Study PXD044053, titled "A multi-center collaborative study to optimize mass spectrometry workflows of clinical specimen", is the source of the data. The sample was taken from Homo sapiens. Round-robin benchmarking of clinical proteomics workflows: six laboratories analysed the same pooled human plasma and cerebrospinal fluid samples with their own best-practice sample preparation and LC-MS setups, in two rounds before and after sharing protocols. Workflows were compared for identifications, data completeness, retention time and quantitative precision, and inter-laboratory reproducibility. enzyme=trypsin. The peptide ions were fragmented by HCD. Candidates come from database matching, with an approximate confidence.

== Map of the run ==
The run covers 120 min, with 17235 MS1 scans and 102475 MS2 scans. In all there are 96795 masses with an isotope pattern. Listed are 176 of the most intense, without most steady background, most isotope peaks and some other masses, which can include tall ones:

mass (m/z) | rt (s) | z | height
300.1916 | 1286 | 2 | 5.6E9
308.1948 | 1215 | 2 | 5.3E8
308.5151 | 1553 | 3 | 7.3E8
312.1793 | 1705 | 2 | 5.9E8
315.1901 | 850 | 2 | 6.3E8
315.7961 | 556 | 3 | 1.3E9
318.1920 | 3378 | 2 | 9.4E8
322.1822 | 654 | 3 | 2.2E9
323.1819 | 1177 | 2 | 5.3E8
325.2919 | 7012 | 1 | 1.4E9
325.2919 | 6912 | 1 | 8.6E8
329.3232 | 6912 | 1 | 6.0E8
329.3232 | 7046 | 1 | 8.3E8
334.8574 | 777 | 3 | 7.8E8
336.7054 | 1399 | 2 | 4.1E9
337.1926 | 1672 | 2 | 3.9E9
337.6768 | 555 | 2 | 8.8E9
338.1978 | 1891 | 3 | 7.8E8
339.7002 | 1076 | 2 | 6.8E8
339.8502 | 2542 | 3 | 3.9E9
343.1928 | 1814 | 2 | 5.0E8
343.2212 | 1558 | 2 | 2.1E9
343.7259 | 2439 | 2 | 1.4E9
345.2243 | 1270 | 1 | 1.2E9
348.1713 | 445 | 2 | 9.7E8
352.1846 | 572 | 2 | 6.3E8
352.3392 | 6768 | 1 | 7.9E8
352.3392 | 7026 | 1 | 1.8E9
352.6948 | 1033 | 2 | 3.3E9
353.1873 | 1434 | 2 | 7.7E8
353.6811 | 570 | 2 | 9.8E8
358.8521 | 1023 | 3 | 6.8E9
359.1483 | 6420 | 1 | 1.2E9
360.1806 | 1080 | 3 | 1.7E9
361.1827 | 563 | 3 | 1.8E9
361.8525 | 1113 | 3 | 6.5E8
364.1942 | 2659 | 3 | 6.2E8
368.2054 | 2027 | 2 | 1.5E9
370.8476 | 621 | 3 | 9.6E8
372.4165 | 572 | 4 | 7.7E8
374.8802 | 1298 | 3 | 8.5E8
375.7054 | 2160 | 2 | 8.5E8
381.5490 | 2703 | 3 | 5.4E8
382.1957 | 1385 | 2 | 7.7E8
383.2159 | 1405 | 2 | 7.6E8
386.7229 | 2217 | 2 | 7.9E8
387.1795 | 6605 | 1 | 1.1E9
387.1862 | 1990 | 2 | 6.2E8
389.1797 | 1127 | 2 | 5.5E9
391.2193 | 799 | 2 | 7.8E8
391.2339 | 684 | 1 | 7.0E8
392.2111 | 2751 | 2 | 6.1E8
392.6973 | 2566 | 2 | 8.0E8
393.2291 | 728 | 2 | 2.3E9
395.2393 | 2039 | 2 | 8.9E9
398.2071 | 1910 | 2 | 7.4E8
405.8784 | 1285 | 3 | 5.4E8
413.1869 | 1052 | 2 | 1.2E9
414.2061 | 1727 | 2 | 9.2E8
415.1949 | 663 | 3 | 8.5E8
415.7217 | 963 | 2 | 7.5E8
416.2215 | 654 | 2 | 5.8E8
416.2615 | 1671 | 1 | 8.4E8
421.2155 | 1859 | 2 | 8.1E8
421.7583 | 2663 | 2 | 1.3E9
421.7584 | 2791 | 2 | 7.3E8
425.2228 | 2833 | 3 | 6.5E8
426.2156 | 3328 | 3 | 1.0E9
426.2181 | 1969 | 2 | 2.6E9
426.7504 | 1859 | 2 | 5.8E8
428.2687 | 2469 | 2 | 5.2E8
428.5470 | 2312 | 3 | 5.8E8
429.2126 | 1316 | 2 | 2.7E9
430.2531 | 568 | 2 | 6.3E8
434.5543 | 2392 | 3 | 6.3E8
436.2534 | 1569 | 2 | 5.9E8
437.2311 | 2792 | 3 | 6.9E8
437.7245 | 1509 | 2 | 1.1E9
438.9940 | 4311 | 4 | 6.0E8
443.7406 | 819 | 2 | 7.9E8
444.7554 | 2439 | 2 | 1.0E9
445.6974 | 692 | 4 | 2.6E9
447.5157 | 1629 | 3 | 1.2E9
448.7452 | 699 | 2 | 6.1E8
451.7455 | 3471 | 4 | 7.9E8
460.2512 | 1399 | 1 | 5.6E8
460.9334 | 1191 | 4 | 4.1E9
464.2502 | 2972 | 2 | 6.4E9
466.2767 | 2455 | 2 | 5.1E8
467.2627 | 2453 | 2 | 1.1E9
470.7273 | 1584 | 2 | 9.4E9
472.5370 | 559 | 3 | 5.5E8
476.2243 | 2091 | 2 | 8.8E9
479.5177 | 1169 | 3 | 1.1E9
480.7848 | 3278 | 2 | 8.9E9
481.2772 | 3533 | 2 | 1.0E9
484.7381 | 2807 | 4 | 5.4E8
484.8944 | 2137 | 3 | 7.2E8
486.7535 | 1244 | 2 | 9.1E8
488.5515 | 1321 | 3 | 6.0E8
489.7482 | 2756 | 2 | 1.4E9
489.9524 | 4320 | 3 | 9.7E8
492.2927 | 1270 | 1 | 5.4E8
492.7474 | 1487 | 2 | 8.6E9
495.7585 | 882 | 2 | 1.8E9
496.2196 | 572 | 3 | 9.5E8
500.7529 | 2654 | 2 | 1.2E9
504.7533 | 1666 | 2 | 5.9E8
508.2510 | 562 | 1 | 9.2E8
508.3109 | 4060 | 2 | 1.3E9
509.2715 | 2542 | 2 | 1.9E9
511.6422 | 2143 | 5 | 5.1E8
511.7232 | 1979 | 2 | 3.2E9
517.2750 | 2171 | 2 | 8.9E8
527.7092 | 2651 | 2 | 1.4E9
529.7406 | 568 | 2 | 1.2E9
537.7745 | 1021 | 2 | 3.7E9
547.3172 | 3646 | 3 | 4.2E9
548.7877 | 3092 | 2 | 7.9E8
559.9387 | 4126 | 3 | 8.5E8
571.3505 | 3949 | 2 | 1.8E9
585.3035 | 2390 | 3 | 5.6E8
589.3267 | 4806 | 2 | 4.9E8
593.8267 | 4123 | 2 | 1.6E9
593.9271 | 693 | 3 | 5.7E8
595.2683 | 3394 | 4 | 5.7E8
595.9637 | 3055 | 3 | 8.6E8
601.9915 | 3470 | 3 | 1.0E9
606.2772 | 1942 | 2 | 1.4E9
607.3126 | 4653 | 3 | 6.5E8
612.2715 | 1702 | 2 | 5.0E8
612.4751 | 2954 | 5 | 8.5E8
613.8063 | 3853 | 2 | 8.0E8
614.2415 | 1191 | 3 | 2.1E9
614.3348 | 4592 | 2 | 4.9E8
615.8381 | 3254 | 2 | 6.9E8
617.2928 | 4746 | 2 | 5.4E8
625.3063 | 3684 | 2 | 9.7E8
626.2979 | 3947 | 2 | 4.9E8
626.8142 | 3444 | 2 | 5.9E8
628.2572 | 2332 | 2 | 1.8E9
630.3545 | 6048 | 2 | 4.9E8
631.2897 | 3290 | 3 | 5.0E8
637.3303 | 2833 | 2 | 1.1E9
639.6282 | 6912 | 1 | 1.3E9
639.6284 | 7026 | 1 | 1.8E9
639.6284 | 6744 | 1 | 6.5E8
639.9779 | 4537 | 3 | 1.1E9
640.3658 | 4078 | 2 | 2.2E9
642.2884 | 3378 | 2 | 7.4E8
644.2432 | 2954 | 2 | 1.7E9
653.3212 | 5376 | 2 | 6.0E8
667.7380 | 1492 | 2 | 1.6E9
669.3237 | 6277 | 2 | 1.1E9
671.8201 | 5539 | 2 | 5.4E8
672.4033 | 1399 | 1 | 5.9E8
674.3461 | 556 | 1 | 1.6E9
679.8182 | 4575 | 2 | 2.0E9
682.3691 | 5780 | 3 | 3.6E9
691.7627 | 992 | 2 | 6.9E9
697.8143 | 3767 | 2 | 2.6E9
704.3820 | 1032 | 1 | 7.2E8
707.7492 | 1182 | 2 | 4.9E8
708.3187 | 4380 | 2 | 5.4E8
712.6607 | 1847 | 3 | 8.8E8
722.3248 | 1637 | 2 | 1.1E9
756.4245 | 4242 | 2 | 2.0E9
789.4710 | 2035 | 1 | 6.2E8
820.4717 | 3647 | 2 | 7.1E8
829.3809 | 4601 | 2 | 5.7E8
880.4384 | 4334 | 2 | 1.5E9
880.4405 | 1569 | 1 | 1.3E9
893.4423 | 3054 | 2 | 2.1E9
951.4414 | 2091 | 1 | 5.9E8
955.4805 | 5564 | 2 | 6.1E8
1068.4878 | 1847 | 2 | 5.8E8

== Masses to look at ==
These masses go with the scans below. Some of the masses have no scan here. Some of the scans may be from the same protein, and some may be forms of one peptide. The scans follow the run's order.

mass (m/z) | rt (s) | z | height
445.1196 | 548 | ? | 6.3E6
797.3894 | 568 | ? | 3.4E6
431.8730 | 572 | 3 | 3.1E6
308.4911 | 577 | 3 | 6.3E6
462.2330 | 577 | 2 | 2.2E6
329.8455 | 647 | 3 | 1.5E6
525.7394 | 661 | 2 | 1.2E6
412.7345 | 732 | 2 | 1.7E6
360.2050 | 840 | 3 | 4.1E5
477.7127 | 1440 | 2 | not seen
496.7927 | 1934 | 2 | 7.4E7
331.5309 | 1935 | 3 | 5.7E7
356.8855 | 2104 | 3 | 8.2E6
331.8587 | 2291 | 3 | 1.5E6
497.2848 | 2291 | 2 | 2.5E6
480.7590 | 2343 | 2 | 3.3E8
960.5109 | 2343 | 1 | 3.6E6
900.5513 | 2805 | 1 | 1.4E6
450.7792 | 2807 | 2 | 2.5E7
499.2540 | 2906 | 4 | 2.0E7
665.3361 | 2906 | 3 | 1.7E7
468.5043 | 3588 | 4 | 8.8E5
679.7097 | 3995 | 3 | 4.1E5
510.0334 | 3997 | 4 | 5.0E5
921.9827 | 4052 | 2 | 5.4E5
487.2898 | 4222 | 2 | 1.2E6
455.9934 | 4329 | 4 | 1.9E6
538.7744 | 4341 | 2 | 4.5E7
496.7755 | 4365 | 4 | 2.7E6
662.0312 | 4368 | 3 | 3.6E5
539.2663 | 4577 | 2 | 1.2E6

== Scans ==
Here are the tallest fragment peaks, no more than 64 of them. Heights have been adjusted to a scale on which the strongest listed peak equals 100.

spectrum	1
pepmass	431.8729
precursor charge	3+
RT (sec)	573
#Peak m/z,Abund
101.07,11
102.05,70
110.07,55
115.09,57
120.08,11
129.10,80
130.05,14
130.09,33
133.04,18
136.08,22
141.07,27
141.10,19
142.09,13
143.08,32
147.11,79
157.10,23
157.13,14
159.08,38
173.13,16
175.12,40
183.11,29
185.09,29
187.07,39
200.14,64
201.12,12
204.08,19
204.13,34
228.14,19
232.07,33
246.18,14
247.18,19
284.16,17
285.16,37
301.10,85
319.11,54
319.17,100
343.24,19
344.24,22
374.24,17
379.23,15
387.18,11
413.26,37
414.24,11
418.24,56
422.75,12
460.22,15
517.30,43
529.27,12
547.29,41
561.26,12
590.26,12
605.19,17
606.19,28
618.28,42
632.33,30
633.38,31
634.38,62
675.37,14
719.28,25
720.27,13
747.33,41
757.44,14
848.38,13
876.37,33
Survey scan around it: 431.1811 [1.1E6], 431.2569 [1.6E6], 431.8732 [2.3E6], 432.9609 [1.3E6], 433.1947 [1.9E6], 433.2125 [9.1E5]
Marked peaks:
imm. E: 102.05
y1: 175.12
y3: 319.17
y4: 418.24
b4: 460.22
y5-H2O: 529.27
y5: 547.29
b5: 561.26
b6: 618.28
b7: 747.33
a8: 848.38
b8: 876.37
Interpretation: SRSETGEEVGSR, 99%

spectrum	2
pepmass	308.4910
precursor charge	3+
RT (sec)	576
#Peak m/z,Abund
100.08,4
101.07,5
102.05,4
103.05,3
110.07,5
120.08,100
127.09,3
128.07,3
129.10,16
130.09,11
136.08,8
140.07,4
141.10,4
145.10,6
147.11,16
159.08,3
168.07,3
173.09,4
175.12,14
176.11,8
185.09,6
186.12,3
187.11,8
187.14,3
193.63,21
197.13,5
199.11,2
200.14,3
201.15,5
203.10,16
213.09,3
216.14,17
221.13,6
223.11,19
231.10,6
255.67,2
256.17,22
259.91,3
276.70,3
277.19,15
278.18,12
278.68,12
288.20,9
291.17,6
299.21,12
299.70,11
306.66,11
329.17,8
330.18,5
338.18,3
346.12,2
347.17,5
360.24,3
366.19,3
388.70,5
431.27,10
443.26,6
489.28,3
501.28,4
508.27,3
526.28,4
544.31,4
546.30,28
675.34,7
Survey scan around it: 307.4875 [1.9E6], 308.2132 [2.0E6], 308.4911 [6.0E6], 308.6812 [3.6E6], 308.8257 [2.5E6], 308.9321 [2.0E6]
Marked peaks:
imm. E: 102.05
imm. F: 120.08
y1: 175.12
y3 2+: 216.14
a2: 221.13
y5-H2O 2+: 329.17
y5 2+: 338.18
int(TED): 346.12
y2: 360.24
y6 2+: 388.70
y3: 431.27
y4: 546.30
y5: 675.34
Interpretation: FTEDAK[+57.0215]R, 90%

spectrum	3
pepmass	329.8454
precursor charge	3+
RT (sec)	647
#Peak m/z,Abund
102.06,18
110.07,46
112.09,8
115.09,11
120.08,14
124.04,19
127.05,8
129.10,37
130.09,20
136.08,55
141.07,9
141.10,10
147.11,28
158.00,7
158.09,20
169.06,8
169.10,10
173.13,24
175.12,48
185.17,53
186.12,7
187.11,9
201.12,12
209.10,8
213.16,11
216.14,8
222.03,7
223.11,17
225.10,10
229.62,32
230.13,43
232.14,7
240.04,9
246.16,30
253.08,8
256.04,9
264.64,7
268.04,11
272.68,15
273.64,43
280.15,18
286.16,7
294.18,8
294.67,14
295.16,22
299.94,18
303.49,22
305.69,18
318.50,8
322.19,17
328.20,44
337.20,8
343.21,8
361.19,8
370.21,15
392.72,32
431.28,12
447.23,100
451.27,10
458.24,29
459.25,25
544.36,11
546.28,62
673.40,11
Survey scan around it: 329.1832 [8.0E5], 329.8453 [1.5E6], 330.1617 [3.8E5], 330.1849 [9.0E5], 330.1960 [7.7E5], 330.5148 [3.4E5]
Marked peaks:
imm. E: 102.06
imm. R-NH3: 112.09
a2: 158.09
b2-NH3: 169.06
y1: 175.12
y3 2+: 216.14
y2: 246.16
y4 2+: 272.68
y5-H2O 2+: 328.20
y5 2+: 337.20
y6-H2O 2+: 392.72
y3: 431.28
y4: 544.36
y5: 673.40
Interpretation: NAEELK[+57.0215]AR, 90%

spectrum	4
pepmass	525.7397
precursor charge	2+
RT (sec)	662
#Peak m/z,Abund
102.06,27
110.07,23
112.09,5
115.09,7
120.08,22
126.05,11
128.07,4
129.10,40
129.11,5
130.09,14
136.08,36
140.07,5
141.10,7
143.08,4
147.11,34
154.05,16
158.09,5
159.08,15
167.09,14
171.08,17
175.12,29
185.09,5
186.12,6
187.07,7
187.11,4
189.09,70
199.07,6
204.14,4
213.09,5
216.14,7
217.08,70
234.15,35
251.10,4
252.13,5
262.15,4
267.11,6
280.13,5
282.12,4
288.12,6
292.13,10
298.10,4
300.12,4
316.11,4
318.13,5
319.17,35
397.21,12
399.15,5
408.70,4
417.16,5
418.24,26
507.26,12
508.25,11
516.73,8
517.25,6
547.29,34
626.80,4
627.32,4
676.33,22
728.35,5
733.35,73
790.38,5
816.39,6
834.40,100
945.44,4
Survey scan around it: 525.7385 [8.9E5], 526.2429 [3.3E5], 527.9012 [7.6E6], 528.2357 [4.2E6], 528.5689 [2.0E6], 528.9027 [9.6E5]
Relative to scan 1, this peptide measures about 243.13 Da lighter. Shared peaks include scan 1's y1, y3, y4 and y5. Shifted by that mass: that scan's b4 to 217.08 (b2 here), b5 to 318.13 (b3 here).
Marked peaks:
imm. E: 102.06
imm. R-NH3: 112.09
imm. R: 129.11
y1-NH3: 158.09
int(TG): 159.08
y1: 175.12
int(GE): 187.07
a2: 189.09
b2-H2O: 199.07
b2: 217.08
y2: 262.15
int(ETG): 288.12
int(GEE-H2O): 298.10
b3-H2O: 300.12
int(GEE): 316.11
b3: 318.13
y3: 319.17
y8-H2O 2+: 408.70
int(ETGE): 417.16
y4: 418.24
p-H2O 2+: 516.73
y5: 547.29
y6: 676.33
y7: 733.35
y8-H2O: 816.39
y8: 834.40
Interpretation: SETGEEVGSR, 99%

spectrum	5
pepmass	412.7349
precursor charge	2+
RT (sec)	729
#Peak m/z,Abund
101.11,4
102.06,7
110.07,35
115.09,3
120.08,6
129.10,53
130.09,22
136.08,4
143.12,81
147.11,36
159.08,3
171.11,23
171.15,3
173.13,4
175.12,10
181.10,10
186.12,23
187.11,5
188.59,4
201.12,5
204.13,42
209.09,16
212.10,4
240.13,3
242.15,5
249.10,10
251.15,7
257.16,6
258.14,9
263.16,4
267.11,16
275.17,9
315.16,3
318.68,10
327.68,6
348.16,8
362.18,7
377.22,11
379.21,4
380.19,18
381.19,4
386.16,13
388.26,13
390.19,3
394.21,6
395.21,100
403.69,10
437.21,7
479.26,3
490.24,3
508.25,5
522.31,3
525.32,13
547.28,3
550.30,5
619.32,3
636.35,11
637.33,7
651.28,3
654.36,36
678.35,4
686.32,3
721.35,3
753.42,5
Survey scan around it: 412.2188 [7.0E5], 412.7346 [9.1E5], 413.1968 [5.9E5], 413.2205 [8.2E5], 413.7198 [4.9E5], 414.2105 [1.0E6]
Marked peaks:
imm. K: 101.11
imm. E: 102.06
imm. H: 110.07
y1-H2O: 129.10
y1-NH3: 130.09
a2: 143.12
y1: 147.11
b2: 171.11
int(LQ): 242.15
int(EH-H2O): 249.10
int(HL): 251.15
y2-H2O: 257.16
y2-NH3: 258.14
y4 2+: 263.16
int(EH): 267.11
y2: 275.17
y5-H2O 2+: 318.68
y5 2+: 327.68
int(EHL-H2O): 362.18
y6 2+: 377.22
int(HLQ): 379.21
int(EHL): 380.19
y3: 388.26
b4: 437.21
int(VEHL): 479.26
int(EHLQ): 508.25
a5: 522.31
y4: 525.32
b5: 550.30
y5-H2O: 636.35
y5-NH3: 637.33
y5: 654.36
b6: 678.35
y6: 753.42
Interpretation: AVEHLQK, 99%

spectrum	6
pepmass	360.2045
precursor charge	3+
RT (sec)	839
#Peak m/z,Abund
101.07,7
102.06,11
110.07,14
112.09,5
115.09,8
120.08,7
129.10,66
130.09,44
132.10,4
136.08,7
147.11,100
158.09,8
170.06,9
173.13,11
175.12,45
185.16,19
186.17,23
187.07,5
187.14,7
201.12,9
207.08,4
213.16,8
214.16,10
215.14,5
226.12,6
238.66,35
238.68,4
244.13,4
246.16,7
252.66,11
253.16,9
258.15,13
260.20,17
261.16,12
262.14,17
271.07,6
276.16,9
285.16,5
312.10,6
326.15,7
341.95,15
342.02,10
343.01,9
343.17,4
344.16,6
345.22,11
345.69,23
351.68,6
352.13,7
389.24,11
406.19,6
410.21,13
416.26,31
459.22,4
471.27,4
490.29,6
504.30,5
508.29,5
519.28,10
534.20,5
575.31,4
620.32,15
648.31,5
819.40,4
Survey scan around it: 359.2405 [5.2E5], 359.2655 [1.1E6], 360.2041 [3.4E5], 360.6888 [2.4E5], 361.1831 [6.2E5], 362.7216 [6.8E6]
Marked peaks:
imm. E: 102.06
imm. H: 110.07
imm. R-NH3: 112.09
y1-H2O: 129.10
y1-NH3: 130.09
y1: 147.11
b3-H2O 2+: 175.12
b4 2+: 252.66
b2-NH3: 253.16
y2: 260.20
b6 2+: 345.69
y3: 389.24
b7 2+: 410.21
b4: 504.30
y5: 575.31
b7: 819.40
Interpretation: LRPHADELK, 95%

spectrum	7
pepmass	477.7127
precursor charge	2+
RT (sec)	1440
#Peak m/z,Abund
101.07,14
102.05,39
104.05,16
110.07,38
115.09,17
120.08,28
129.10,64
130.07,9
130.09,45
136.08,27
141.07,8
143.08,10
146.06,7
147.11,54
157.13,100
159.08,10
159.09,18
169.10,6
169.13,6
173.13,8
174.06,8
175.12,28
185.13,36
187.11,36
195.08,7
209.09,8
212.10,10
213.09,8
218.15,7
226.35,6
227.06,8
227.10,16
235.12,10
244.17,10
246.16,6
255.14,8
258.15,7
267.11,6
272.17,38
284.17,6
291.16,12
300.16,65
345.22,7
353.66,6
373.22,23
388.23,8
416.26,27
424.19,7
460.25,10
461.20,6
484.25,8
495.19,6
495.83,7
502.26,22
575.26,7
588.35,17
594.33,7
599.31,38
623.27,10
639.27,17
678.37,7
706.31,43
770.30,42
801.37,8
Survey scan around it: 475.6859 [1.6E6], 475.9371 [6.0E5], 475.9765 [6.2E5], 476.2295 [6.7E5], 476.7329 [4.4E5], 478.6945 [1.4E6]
Marked peaks: none made
Interpretation: no reliable match

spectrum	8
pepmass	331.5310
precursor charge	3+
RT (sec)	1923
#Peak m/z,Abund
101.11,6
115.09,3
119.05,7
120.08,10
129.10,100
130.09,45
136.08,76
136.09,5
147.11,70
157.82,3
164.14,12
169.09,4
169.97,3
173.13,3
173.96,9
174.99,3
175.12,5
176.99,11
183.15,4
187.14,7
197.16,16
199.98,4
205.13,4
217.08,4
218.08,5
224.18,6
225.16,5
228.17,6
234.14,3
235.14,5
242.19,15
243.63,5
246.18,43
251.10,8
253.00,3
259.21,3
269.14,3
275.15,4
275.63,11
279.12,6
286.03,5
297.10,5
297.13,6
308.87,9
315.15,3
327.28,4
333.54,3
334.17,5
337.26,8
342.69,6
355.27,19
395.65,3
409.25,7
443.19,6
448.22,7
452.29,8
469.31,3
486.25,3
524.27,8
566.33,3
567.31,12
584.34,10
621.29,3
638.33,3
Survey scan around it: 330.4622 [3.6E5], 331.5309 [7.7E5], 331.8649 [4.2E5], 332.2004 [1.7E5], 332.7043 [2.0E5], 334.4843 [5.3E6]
Marked peaks:
a1: 101.11
y1-H2O: 129.10
y1-NH3: 130.09
imm. Y: 136.08
y1: 147.11
y3 2+: 205.13
b2-H2O: 224.18
b2-NH3: 225.16
y2-H2O: 228.17
b2: 242.19
y2: 246.18
a3: 327.28
b3-H2O: 337.26
b3: 355.27
y3: 409.25
b4-NH3: 452.29
b4: 469.31
y4: 524.27
b5-H2O: 566.33
b5: 584.34
y5-NH3: 621.29
Interpretation: KLINDYVK, 99%

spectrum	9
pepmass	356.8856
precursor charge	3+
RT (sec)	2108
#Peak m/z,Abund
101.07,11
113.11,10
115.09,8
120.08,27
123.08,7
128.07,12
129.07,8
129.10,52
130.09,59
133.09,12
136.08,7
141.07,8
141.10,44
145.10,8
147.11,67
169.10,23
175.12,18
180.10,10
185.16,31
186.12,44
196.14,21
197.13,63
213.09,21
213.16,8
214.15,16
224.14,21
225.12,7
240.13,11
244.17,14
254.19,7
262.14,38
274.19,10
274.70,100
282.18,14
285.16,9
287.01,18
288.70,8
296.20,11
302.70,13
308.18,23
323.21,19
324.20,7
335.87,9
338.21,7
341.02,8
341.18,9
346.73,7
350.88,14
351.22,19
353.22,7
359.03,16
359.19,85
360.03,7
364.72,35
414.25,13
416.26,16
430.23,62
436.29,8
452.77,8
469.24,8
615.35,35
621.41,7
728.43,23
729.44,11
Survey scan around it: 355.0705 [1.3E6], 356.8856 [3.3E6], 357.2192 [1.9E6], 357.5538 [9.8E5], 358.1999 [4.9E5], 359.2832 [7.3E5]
Marked peaks:
a1: 101.07
y1-H2O: 129.10
y1-NH3: 130.09
int(AP-CO): 141.10
y1: 147.11
int(AP): 169.10
y3 2+: 180.10
int(LV-CO): 185.16
int(PD): 213.09
int(LV): 213.16
a2: 214.15
b2-H2O: 224.14
b2-NH3: 225.12
y2: 262.14
y5 2+: 308.18
b3-H2O: 323.21
y3-H2O: 341.18
b6-H2O 2+: 346.73
p-H2O 3+: 350.88
y3: 359.19
y6 2+: 364.72
y7 2+: 414.25
y4: 430.23
b4-H2O: 436.29
b8-H2O 2+: 452.77
int(K[+57.0215]APD): 469.24
y5: 615.35
b5-H2O: 621.41
y6: 728.43
Interpretation: QLVLK[+57.0215]APDK, 90%

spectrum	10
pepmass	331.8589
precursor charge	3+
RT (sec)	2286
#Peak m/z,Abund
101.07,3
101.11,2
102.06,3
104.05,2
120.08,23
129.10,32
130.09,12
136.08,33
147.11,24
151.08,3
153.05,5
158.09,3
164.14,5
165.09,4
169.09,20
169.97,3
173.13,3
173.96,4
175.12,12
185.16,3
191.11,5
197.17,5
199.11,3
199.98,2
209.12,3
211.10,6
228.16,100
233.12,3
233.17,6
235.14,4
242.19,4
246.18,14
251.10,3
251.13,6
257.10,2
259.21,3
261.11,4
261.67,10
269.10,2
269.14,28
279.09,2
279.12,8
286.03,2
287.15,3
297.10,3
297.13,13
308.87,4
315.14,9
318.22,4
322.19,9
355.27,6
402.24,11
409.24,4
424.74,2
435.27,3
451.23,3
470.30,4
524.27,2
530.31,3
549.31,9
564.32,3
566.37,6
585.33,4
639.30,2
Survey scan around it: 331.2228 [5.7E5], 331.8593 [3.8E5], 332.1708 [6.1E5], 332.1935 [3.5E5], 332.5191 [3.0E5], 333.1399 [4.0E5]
Compared with scan 8, the neutral mass is about 0.98 Da heavier. Recurring here: that scan's b2, b3, y1, y2, y3 and y4. Moved by the same mass: scan 8's b4 to 470.30, b5 to 585.33.
Marked peaks:
a1: 101.11
y1-H2O: 129.10
y1-NH3: 130.09
imm. Y: 136.08
y1: 147.11
b2: 242.19
y2: 246.18
b3: 355.27
y3: 409.24
b4: 470.30
y4: 524.27
b5: 585.33
y5: 639.30
Interpretation: KLIN[+0.9840]DYVK, 99%

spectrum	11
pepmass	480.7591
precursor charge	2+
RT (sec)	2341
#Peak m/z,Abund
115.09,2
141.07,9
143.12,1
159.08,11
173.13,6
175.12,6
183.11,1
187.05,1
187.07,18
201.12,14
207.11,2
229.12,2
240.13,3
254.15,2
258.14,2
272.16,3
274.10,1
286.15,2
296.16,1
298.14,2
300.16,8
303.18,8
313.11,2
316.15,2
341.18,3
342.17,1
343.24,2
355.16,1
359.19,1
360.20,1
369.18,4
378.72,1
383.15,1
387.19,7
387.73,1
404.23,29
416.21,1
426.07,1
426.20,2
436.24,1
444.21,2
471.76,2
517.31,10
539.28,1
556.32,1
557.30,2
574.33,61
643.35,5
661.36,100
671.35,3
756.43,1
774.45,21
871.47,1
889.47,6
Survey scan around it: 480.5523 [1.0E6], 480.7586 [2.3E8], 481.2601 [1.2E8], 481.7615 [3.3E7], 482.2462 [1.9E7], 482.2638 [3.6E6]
Marked peaks:
a2: 159.08
int(LS-CO): 173.13
y1: 175.12
int(LS-H2O): 183.11
b2: 187.07
int(LS): 201.12
int(DL): 229.12
int(LSG-H2O): 240.13
int(LSG): 258.14
a3: 272.16
y3-NH3: 286.15
int(DLS-H2O): 298.14
b3: 300.16
y3: 303.18
int(DLS): 316.15
int(SGIT): 359.19
b4-H2O: 369.18
y8-H2O 2+: 378.72
y4: 404.23
a5: 416.21
b5-H2O: 426.20
y9-H2O 2+: 436.24
b5: 444.21
p-H2O 2+: 471.76
y5: 517.31
b6-H2O: 539.28
y6-H2O: 556.32
y6: 574.33
y7-H2O: 643.35
y7: 661.36
y8-H2O: 756.43
y8: 774.45
y9-H2O: 871.47
y9: 889.47
Interpretation: ADLSGITGAR, 99%

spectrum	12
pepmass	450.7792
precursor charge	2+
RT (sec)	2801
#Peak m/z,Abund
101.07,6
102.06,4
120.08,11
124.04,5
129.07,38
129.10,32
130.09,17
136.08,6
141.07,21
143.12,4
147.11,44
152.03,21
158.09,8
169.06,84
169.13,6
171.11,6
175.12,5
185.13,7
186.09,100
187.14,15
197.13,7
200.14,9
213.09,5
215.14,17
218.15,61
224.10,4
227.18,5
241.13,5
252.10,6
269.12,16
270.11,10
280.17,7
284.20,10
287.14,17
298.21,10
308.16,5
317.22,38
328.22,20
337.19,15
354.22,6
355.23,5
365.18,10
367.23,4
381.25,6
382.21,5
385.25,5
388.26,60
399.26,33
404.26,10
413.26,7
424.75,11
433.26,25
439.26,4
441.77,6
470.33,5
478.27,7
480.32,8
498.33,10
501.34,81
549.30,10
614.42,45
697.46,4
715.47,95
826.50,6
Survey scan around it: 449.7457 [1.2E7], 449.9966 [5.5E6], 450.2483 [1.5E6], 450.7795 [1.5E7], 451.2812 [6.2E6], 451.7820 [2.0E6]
Marked peaks:
imm. Q: 101.07
y1-H2O: 129.10
y1-NH3: 130.09
int(AV-CO): 143.12
y1: 147.11
a2: 158.09
b2-NH3: 169.06
int(AV): 171.11
int(LA): 185.13
b2: 186.09
int(TL-CO): 187.14
int(TL-H2O): 197.13
y2-H2O: 200.14
int(TL): 215.14
y2: 218.15
int(LL): 227.18
b3-H2O: 269.12
b3-NH3: 270.11
int(LAV): 284.20
b3: 287.14
int(LLA): 298.21
y3: 317.22
int(TLL): 328.22
int(LAVA): 355.23
b4-H2O: 382.21
y4: 388.26
int(TLLA): 399.26
y8-H2O 2+: 413.26
p-H2O 2+: 441.77
y5: 501.34
y6: 614.42
y7-H2O: 697.46
y7: 715.47
y8-NH3: 826.50
Interpretation: GQTLLAVAK, 99%

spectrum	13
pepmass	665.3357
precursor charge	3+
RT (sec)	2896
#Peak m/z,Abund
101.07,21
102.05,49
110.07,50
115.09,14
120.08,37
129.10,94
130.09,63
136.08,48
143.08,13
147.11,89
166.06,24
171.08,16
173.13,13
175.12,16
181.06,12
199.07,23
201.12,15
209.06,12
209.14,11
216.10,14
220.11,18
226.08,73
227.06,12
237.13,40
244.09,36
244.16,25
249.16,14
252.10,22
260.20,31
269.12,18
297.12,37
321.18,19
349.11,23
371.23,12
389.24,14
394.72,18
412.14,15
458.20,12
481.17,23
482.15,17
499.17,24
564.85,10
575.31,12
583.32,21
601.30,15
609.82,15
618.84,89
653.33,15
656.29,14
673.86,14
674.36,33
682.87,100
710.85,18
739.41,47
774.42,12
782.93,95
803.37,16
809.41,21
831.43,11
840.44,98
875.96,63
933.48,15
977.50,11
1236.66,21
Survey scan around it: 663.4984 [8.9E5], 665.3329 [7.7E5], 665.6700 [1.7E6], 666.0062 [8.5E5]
Compared with scan 6, the neutral mass is about 915.39 Da heavier. Recurring here: that scan's y1, y2, y3 and y5. Shifted by that mass, divided by the ion's charge: that scan's b6 2+ to 803.37 (b15 2+ here).
Marked peaks:
imm. Q: 101.07
a1: 102.05
imm. H: 110.07
y1-H2O: 129.10
y1-NH3: 130.09
y1: 147.11
int(SL-CO): 173.13
int(SL): 201.12
a2: 216.10
b2-H2O: 226.08
b2-NH3: 227.06
b2: 244.09
y2: 260.20
b3-H2O: 297.12
y3-H2O: 371.23
y3: 389.24
b4-H2O: 412.14
b5-H2O: 499.17
y5: 575.31
y10 2+: 583.32
y11-H2O 2+: 609.82
y11 2+: 618.84
y12-H2O 2+: 673.86
y12-NH3 2+: 674.36
y12 2+: 682.87
y13 2+: 739.41
y14-NH3 2+: 774.42
y14 2+: 782.93
b15 2+: 803.37
y7: 809.41
y15-H2O 2+: 831.43
y15 2+: 840.44
y16 2+: 875.96
y11: 1236.66
Interpretation: ENADSLQASLRPHADELK, 99%

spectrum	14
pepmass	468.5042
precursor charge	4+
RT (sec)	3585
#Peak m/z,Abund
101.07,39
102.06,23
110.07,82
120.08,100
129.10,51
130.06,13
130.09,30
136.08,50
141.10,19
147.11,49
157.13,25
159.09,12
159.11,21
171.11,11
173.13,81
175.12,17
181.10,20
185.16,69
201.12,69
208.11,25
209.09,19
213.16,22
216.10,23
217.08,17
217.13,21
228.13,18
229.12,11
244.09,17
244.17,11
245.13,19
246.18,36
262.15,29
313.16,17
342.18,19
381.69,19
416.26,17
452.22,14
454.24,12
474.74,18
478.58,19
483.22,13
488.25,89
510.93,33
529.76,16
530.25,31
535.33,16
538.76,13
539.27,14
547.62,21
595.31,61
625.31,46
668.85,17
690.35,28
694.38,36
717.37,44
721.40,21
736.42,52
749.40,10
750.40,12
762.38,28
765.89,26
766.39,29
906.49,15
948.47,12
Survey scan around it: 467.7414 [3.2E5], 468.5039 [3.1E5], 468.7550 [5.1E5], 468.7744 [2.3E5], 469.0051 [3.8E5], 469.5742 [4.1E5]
Marked peaks:
imm. Q: 101.07
imm. E: 102.06
imm. H: 110.07
imm. F: 120.08
y1: 175.12
a2: 185.16
b2: 213.16
int(QS): 216.10
int(ES): 217.08
int(PF-CO): 217.13
int(VQ): 228.13
int(PF): 245.13
y2: 262.15
y5 2+: 313.16
int(PPF): 342.18
y6 2+: 381.69
y8 2+: 474.74
y12 3+: 478.58
y4: 488.25
y13 3+: 510.93
y9-H2O 2+: 529.76
y9-NH3 2+: 530.25
b5: 535.33
y9 2+: 538.76
y9 2+ isotope: 539.27
y10 2+: 595.31
y5: 625.31
y11 2+: 668.85
y12 2+: 717.37
y6: 762.38
y13 2+: 765.89
y13 2+ isotope: 766.39
y8: 948.47
Interpretation: IVQPPFLQSVHHPESR, 99%

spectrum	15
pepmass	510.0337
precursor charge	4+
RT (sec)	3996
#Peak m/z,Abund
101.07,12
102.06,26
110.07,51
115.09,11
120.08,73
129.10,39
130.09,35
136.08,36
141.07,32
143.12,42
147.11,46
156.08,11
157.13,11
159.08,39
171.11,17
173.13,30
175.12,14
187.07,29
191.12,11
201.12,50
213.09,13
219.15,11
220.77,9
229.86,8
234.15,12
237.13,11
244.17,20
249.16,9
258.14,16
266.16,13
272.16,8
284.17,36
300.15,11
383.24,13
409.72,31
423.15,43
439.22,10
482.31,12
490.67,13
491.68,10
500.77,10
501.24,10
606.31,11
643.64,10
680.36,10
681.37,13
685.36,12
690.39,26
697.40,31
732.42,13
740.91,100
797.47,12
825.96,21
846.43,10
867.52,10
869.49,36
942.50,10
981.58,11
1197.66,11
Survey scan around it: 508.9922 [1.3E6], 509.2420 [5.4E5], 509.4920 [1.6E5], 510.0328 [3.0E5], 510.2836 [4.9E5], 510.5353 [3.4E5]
Marked peaks:
imm. Q: 101.07
imm. H: 110.07
y1-H2O: 129.10
y1-NH3: 130.09
int(GI-CO): 143.12
y1: 147.11
a2: 159.08
int(GI): 171.11
int(LS-CO): 173.13
b2: 187.07
int(LS): 201.12
int(VH): 237.13
y7 3+: 266.16
a3: 272.16
y2: 284.17
b3: 300.15
y3: 383.24
y4: 482.31
y6-NH3: 680.36
y13 2+: 690.39
y6: 697.40
y14-NH3 2+: 732.42
y14 2+: 740.91
y15 2+: 797.47
y16 2+: 825.96
y8: 867.52
y17 2+: 869.49
b10: 942.50
Interpretation: ADLSGITGARN[+0.9840]LAVSQVVHK, 85%

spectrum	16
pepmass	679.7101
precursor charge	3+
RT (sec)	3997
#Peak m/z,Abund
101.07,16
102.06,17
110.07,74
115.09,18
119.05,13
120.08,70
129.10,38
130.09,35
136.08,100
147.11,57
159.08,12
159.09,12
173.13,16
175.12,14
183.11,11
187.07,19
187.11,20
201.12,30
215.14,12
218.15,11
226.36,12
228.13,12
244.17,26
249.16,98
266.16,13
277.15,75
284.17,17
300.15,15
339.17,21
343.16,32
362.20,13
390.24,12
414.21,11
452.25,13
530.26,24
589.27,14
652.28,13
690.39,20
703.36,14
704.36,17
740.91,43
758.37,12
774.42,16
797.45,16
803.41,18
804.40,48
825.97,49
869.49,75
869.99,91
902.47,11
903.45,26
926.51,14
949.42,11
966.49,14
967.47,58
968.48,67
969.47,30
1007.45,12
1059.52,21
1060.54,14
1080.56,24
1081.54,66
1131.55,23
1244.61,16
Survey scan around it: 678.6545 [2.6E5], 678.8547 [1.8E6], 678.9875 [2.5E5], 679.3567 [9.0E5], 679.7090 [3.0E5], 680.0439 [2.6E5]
Same neutral mass as scan 15, in a different charge state and at about the same time. A modification may sit on another residue here, which would move the fragments between the two sites. The peaks in common include scan 15's b2, b3, y1, y2, y13 2+, y14 2+, y16 2+ and y17 2+.
Marked peaks:
imm. H: 110.07
y1-H2O: 129.10
y1-NH3: 130.09
y1: 147.11
a2: 159.08
b2: 187.07
y2-H2O: 266.16
y2: 284.17
b3: 300.15
y13 2+: 690.39
y14 2+: 740.91
y7: 797.45
y16 2+: 825.97
y17 2+: 869.49
y17 2+ isotope: 869.99
Interpretation: ADLSGITGARNLAVSQ[+0.9840]VVHK, 50%; else ADLSGITGARN[+0.9840]LAVSQVVHK, 35%
These differ only in where the modification sits.

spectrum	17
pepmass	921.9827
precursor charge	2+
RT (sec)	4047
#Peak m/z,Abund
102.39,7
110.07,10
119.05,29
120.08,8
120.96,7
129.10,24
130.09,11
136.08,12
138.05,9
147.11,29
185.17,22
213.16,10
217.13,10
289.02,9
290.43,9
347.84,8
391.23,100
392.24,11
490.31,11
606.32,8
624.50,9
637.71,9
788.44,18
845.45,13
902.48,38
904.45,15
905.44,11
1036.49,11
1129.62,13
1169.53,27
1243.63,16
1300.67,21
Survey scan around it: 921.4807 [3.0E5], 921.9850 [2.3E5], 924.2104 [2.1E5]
Marked peaks:
imm. F: 120.08
y1-H2O: 129.10
y1-NH3: 130.09
y1: 147.11
a2: 185.17
b2: 213.16
y3: 391.23
y4: 490.31
y8: 788.44
y9: 845.45
y10: 902.48
y13: 1129.62
y15: 1243.63
y16: 1300.67
Interpretation: VLGGGGTGGGGGLGGPGGSVPFK isolated at M+1, 90%

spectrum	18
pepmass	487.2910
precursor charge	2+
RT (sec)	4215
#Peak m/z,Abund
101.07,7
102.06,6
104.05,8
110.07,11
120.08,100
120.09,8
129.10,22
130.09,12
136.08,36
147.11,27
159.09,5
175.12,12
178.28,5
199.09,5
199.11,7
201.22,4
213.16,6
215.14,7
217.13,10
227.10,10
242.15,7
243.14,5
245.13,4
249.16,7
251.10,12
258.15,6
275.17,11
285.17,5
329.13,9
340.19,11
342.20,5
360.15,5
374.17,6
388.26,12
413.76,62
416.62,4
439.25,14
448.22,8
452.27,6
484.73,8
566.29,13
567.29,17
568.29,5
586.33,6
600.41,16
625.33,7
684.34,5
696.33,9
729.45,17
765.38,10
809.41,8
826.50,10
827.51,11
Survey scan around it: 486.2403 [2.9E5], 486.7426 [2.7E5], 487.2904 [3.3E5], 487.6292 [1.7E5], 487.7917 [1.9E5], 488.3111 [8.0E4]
Marked peaks:
imm. Q: 101.07
imm. E: 102.06
imm. F: 120.08
y1-H2O: 129.10
y1-NH3: 130.09
y1: 147.11
int(PE-CO): 199.11
int(LV): 213.16
int(EL-CO): 215.14
a2: 217.13
int(PE): 227.10
int(IQ): 242.15
int(EL): 243.14
b2: 245.13
y2-NH3: 258.15
y2: 275.17
int(PEL): 340.19
int(ELV): 342.20
b3: 374.17
y3: 388.26
y7 2+: 413.76
int(PELV): 439.25
y5: 600.41
y6: 729.45
y7: 826.50
Interpretation: FPELVIQK, 99%

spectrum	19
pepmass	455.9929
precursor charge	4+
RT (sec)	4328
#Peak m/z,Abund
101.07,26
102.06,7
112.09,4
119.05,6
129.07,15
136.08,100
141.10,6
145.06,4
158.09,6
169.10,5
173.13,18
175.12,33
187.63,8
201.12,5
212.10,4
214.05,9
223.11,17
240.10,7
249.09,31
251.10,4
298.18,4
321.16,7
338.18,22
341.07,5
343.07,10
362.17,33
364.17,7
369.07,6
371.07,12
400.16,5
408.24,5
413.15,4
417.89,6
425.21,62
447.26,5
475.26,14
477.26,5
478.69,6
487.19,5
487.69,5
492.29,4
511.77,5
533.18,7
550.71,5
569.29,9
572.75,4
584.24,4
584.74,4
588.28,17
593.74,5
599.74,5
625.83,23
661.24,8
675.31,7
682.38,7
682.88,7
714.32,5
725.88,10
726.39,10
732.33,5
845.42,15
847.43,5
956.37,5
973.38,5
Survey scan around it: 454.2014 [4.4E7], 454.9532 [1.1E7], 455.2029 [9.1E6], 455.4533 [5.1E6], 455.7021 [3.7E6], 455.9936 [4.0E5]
Marked peaks:
imm. Q: 101.07
a1: 102.06
imm. R-NH3: 112.09
y1-NH3: 158.09
y1: 175.12
y3 2+: 187.63
b2-H2O: 240.10
y8 2+: 511.77
y9 2+: 569.29
y10 2+: 625.83
y11 2+: 682.38
y11 2+ isotope: 682.88
y12 2+: 725.88
y12 2+ isotope: 726.39
Interpretation: EQLSLLDRFTEDAKR, 99%

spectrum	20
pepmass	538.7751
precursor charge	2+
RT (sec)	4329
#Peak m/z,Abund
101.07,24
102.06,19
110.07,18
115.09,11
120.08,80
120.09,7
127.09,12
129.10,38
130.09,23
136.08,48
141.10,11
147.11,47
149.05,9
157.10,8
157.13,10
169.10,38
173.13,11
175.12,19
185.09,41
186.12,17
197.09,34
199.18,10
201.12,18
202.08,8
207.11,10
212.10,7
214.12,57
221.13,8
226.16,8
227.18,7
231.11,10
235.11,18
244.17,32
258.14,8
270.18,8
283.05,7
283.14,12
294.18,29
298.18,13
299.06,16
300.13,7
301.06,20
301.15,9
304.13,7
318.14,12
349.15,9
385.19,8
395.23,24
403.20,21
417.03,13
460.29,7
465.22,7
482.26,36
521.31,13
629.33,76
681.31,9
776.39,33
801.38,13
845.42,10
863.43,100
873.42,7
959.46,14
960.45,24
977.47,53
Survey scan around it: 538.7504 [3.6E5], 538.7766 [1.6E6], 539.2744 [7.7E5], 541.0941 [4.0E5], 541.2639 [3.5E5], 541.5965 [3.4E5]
Marked peaks:
imm. F: 120.08
y1-H2O: 129.10
y1-NH3: 130.09
y1: 147.11
a2: 186.12
b2-NH3: 197.09
int(NS): 202.08
int(SF-CO): 207.11
b2: 214.12
int(SF): 235.11
b3-H2O: 283.14
y2: 294.18
b3: 301.15
int(NSF): 349.15
y3: 395.23
y4: 482.26
y5: 629.33
y6: 776.39
y7-H2O: 845.42
y7: 863.43
y8-H2O: 959.46
y8-NH3: 960.45
y8: 977.47
Interpretation: VNSFFSTFK, 99%

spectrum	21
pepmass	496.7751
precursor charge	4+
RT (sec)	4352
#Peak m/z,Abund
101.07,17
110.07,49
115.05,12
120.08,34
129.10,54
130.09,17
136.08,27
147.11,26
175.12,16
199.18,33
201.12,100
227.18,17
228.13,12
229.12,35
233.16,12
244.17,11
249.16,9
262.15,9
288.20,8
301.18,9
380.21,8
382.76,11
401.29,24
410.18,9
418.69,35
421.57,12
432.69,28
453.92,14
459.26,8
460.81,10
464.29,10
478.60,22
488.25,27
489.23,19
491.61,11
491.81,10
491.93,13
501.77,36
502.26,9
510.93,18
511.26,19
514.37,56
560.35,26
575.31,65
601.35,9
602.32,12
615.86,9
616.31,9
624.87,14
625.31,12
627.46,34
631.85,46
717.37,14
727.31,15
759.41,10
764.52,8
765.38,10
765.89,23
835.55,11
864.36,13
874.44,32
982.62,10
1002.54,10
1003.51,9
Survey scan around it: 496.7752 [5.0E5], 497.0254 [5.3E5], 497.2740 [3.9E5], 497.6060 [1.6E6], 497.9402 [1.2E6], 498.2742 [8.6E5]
Against scan 14, this peptide measures about 113.08 Da heavier. Shared peaks include that scan's y1, y2, y4, y5, y12 2+, y13 2+ and y13 3+.
Marked peaks:
imm. Q: 101.07
imm. H: 110.07
imm. F: 120.08
y1: 175.12
a2: 199.18
b2: 227.18
y2: 262.15
y4: 488.25
y13 3+: 510.93
y13 3+ isotope: 511.26
y5: 625.31
y12 2+: 717.37
y13 2+: 765.89
Interpretation: LIVQPPFLQSVHHPESR, 85%

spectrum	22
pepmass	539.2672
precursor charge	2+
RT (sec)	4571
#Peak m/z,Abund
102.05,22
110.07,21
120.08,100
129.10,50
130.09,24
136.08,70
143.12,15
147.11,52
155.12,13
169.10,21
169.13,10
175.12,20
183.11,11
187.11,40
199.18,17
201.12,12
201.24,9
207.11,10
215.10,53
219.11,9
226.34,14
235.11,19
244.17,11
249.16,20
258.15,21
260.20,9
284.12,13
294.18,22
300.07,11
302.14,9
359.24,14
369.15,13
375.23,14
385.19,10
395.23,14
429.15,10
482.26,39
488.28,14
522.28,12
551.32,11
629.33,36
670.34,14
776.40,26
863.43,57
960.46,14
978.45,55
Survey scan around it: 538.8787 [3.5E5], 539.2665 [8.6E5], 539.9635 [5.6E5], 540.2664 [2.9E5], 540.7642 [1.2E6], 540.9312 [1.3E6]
Compared with scan 20, the neutral mass is about 0.98 Da heavier. Shared peaks include scan 20's y1, y2, y3, y4, y5, y6 and y7. Moved by the same mass: scan 20's b2 to 215.10, b3 to 302.14, y8 to 978.45.
Marked peaks:
imm. F: 120.08
y1-H2O: 129.10
y1-NH3: 130.09
y1: 147.11
a2: 187.11
int(SF-CO): 207.11
b2: 215.10
int(SF): 235.11
b3-H2O: 284.12
y2: 294.18
b3: 302.14
y3: 395.23
y4: 482.26
y5: 629.33
y6: 776.40
y7: 863.43
y8-H2O: 960.46
y8: 978.45
Interpretation: VN[+0.9840]SFFSTFK, 99%

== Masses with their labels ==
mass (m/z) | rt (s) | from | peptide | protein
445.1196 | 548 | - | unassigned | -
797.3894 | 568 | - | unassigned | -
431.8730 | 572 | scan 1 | SRSETGEEVGSR | ZP2
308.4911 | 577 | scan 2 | FTEDAK[+57.0215]R | SERPINA3
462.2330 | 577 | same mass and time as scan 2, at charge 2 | FTEDAK[+57.0215]R | SERPINA3
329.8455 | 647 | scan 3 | NAEELK[+57.0215]AR | APOA4
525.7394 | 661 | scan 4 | SETGEEVGSR | ZP2
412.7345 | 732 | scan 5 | AVEHLQK | APOA4
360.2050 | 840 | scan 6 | LRPHADELK | APOA4
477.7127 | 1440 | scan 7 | unassigned | -
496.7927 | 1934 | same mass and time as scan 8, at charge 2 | KLINDYVK | SERPINA3
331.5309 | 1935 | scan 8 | KLINDYVK | SERPINA3
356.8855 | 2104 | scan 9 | QLVLK[+57.0215]APDK | SERPINA3
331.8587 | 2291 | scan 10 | KLIN[+0.9840]DYVK | SERPINA3
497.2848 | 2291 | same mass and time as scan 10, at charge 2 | KLIN[+0.9840]DYVK | SERPINA3
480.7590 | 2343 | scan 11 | ADLSGITGAR | SERPINA3
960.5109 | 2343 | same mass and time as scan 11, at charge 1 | ADLSGITGAR | SERPINA3
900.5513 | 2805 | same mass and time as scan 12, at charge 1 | GQTLLAVAK | LRG1
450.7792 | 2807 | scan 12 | GQTLLAVAK | LRG1
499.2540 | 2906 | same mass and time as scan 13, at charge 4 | ENADSLQASLRPHADELK | APOA4
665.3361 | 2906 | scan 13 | ENADSLQASLRPHADELK | APOA4
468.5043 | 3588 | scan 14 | IVQPPFLQSVHHPESR | CLSTN2
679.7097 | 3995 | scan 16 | ADLSGITGARNLAVSQ[+0.9840]VVHK (site uncertain) | SERPINA3
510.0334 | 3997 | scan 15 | ADLSGITGARN[+0.9840]LAVSQVVHK | SERPINA3
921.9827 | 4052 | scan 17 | VLGGGGTGGGGGLGGPGGSVPFK isolated at M+1 | PCDH17
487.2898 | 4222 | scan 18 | FPELVIQK | PCDH17
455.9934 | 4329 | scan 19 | EQLSLLDRFTEDAKR | SERPINA3
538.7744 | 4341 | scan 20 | VNSFFSTFK | APOA4
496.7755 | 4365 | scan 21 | LIVQPPFLQSVHHPESR | CLSTN2
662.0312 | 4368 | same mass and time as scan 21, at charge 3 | LIVQPPFLQSVHHPESR | CLSTN2
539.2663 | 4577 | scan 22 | VN[+0.9840]SFFSTFK | APOA4

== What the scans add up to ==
- Scans 1 and 4: 2 peptides of Zona pellucida sperm-binding protein 2 (ZP2, Q05996). These scans cover residues 687-698 of its 745 residues.
- Scans 2, 8, 9, 10, 11, 15, 16 and 19: 6 peptides of Alpha-1-antichymotrypsin (SERPINA3, P01011). These scans cover residues 63-71, 145-159, 178-185 and 341-360 of its 423 residues.
- Scans 3, 5, 6, 13, 20 and 22: 5 peptides of Apolipoprotein A-IV (APOA4, P06727). These scans cover residues 45-51, 170-187, 248-255 and 351-359 of its 396 residues.
- Scans 14 and 21: 2 peptides of Calsyntenin-2 (CLSTN2, Q9H4D0). These scans cover residues 804-820 of its 955 residues.
- Scans 17 and 18: 2 peptides of Protocadherin-17 (PCDH17, O14917). These scans cover residues 192-199 and 391-413 of its 1159 residues.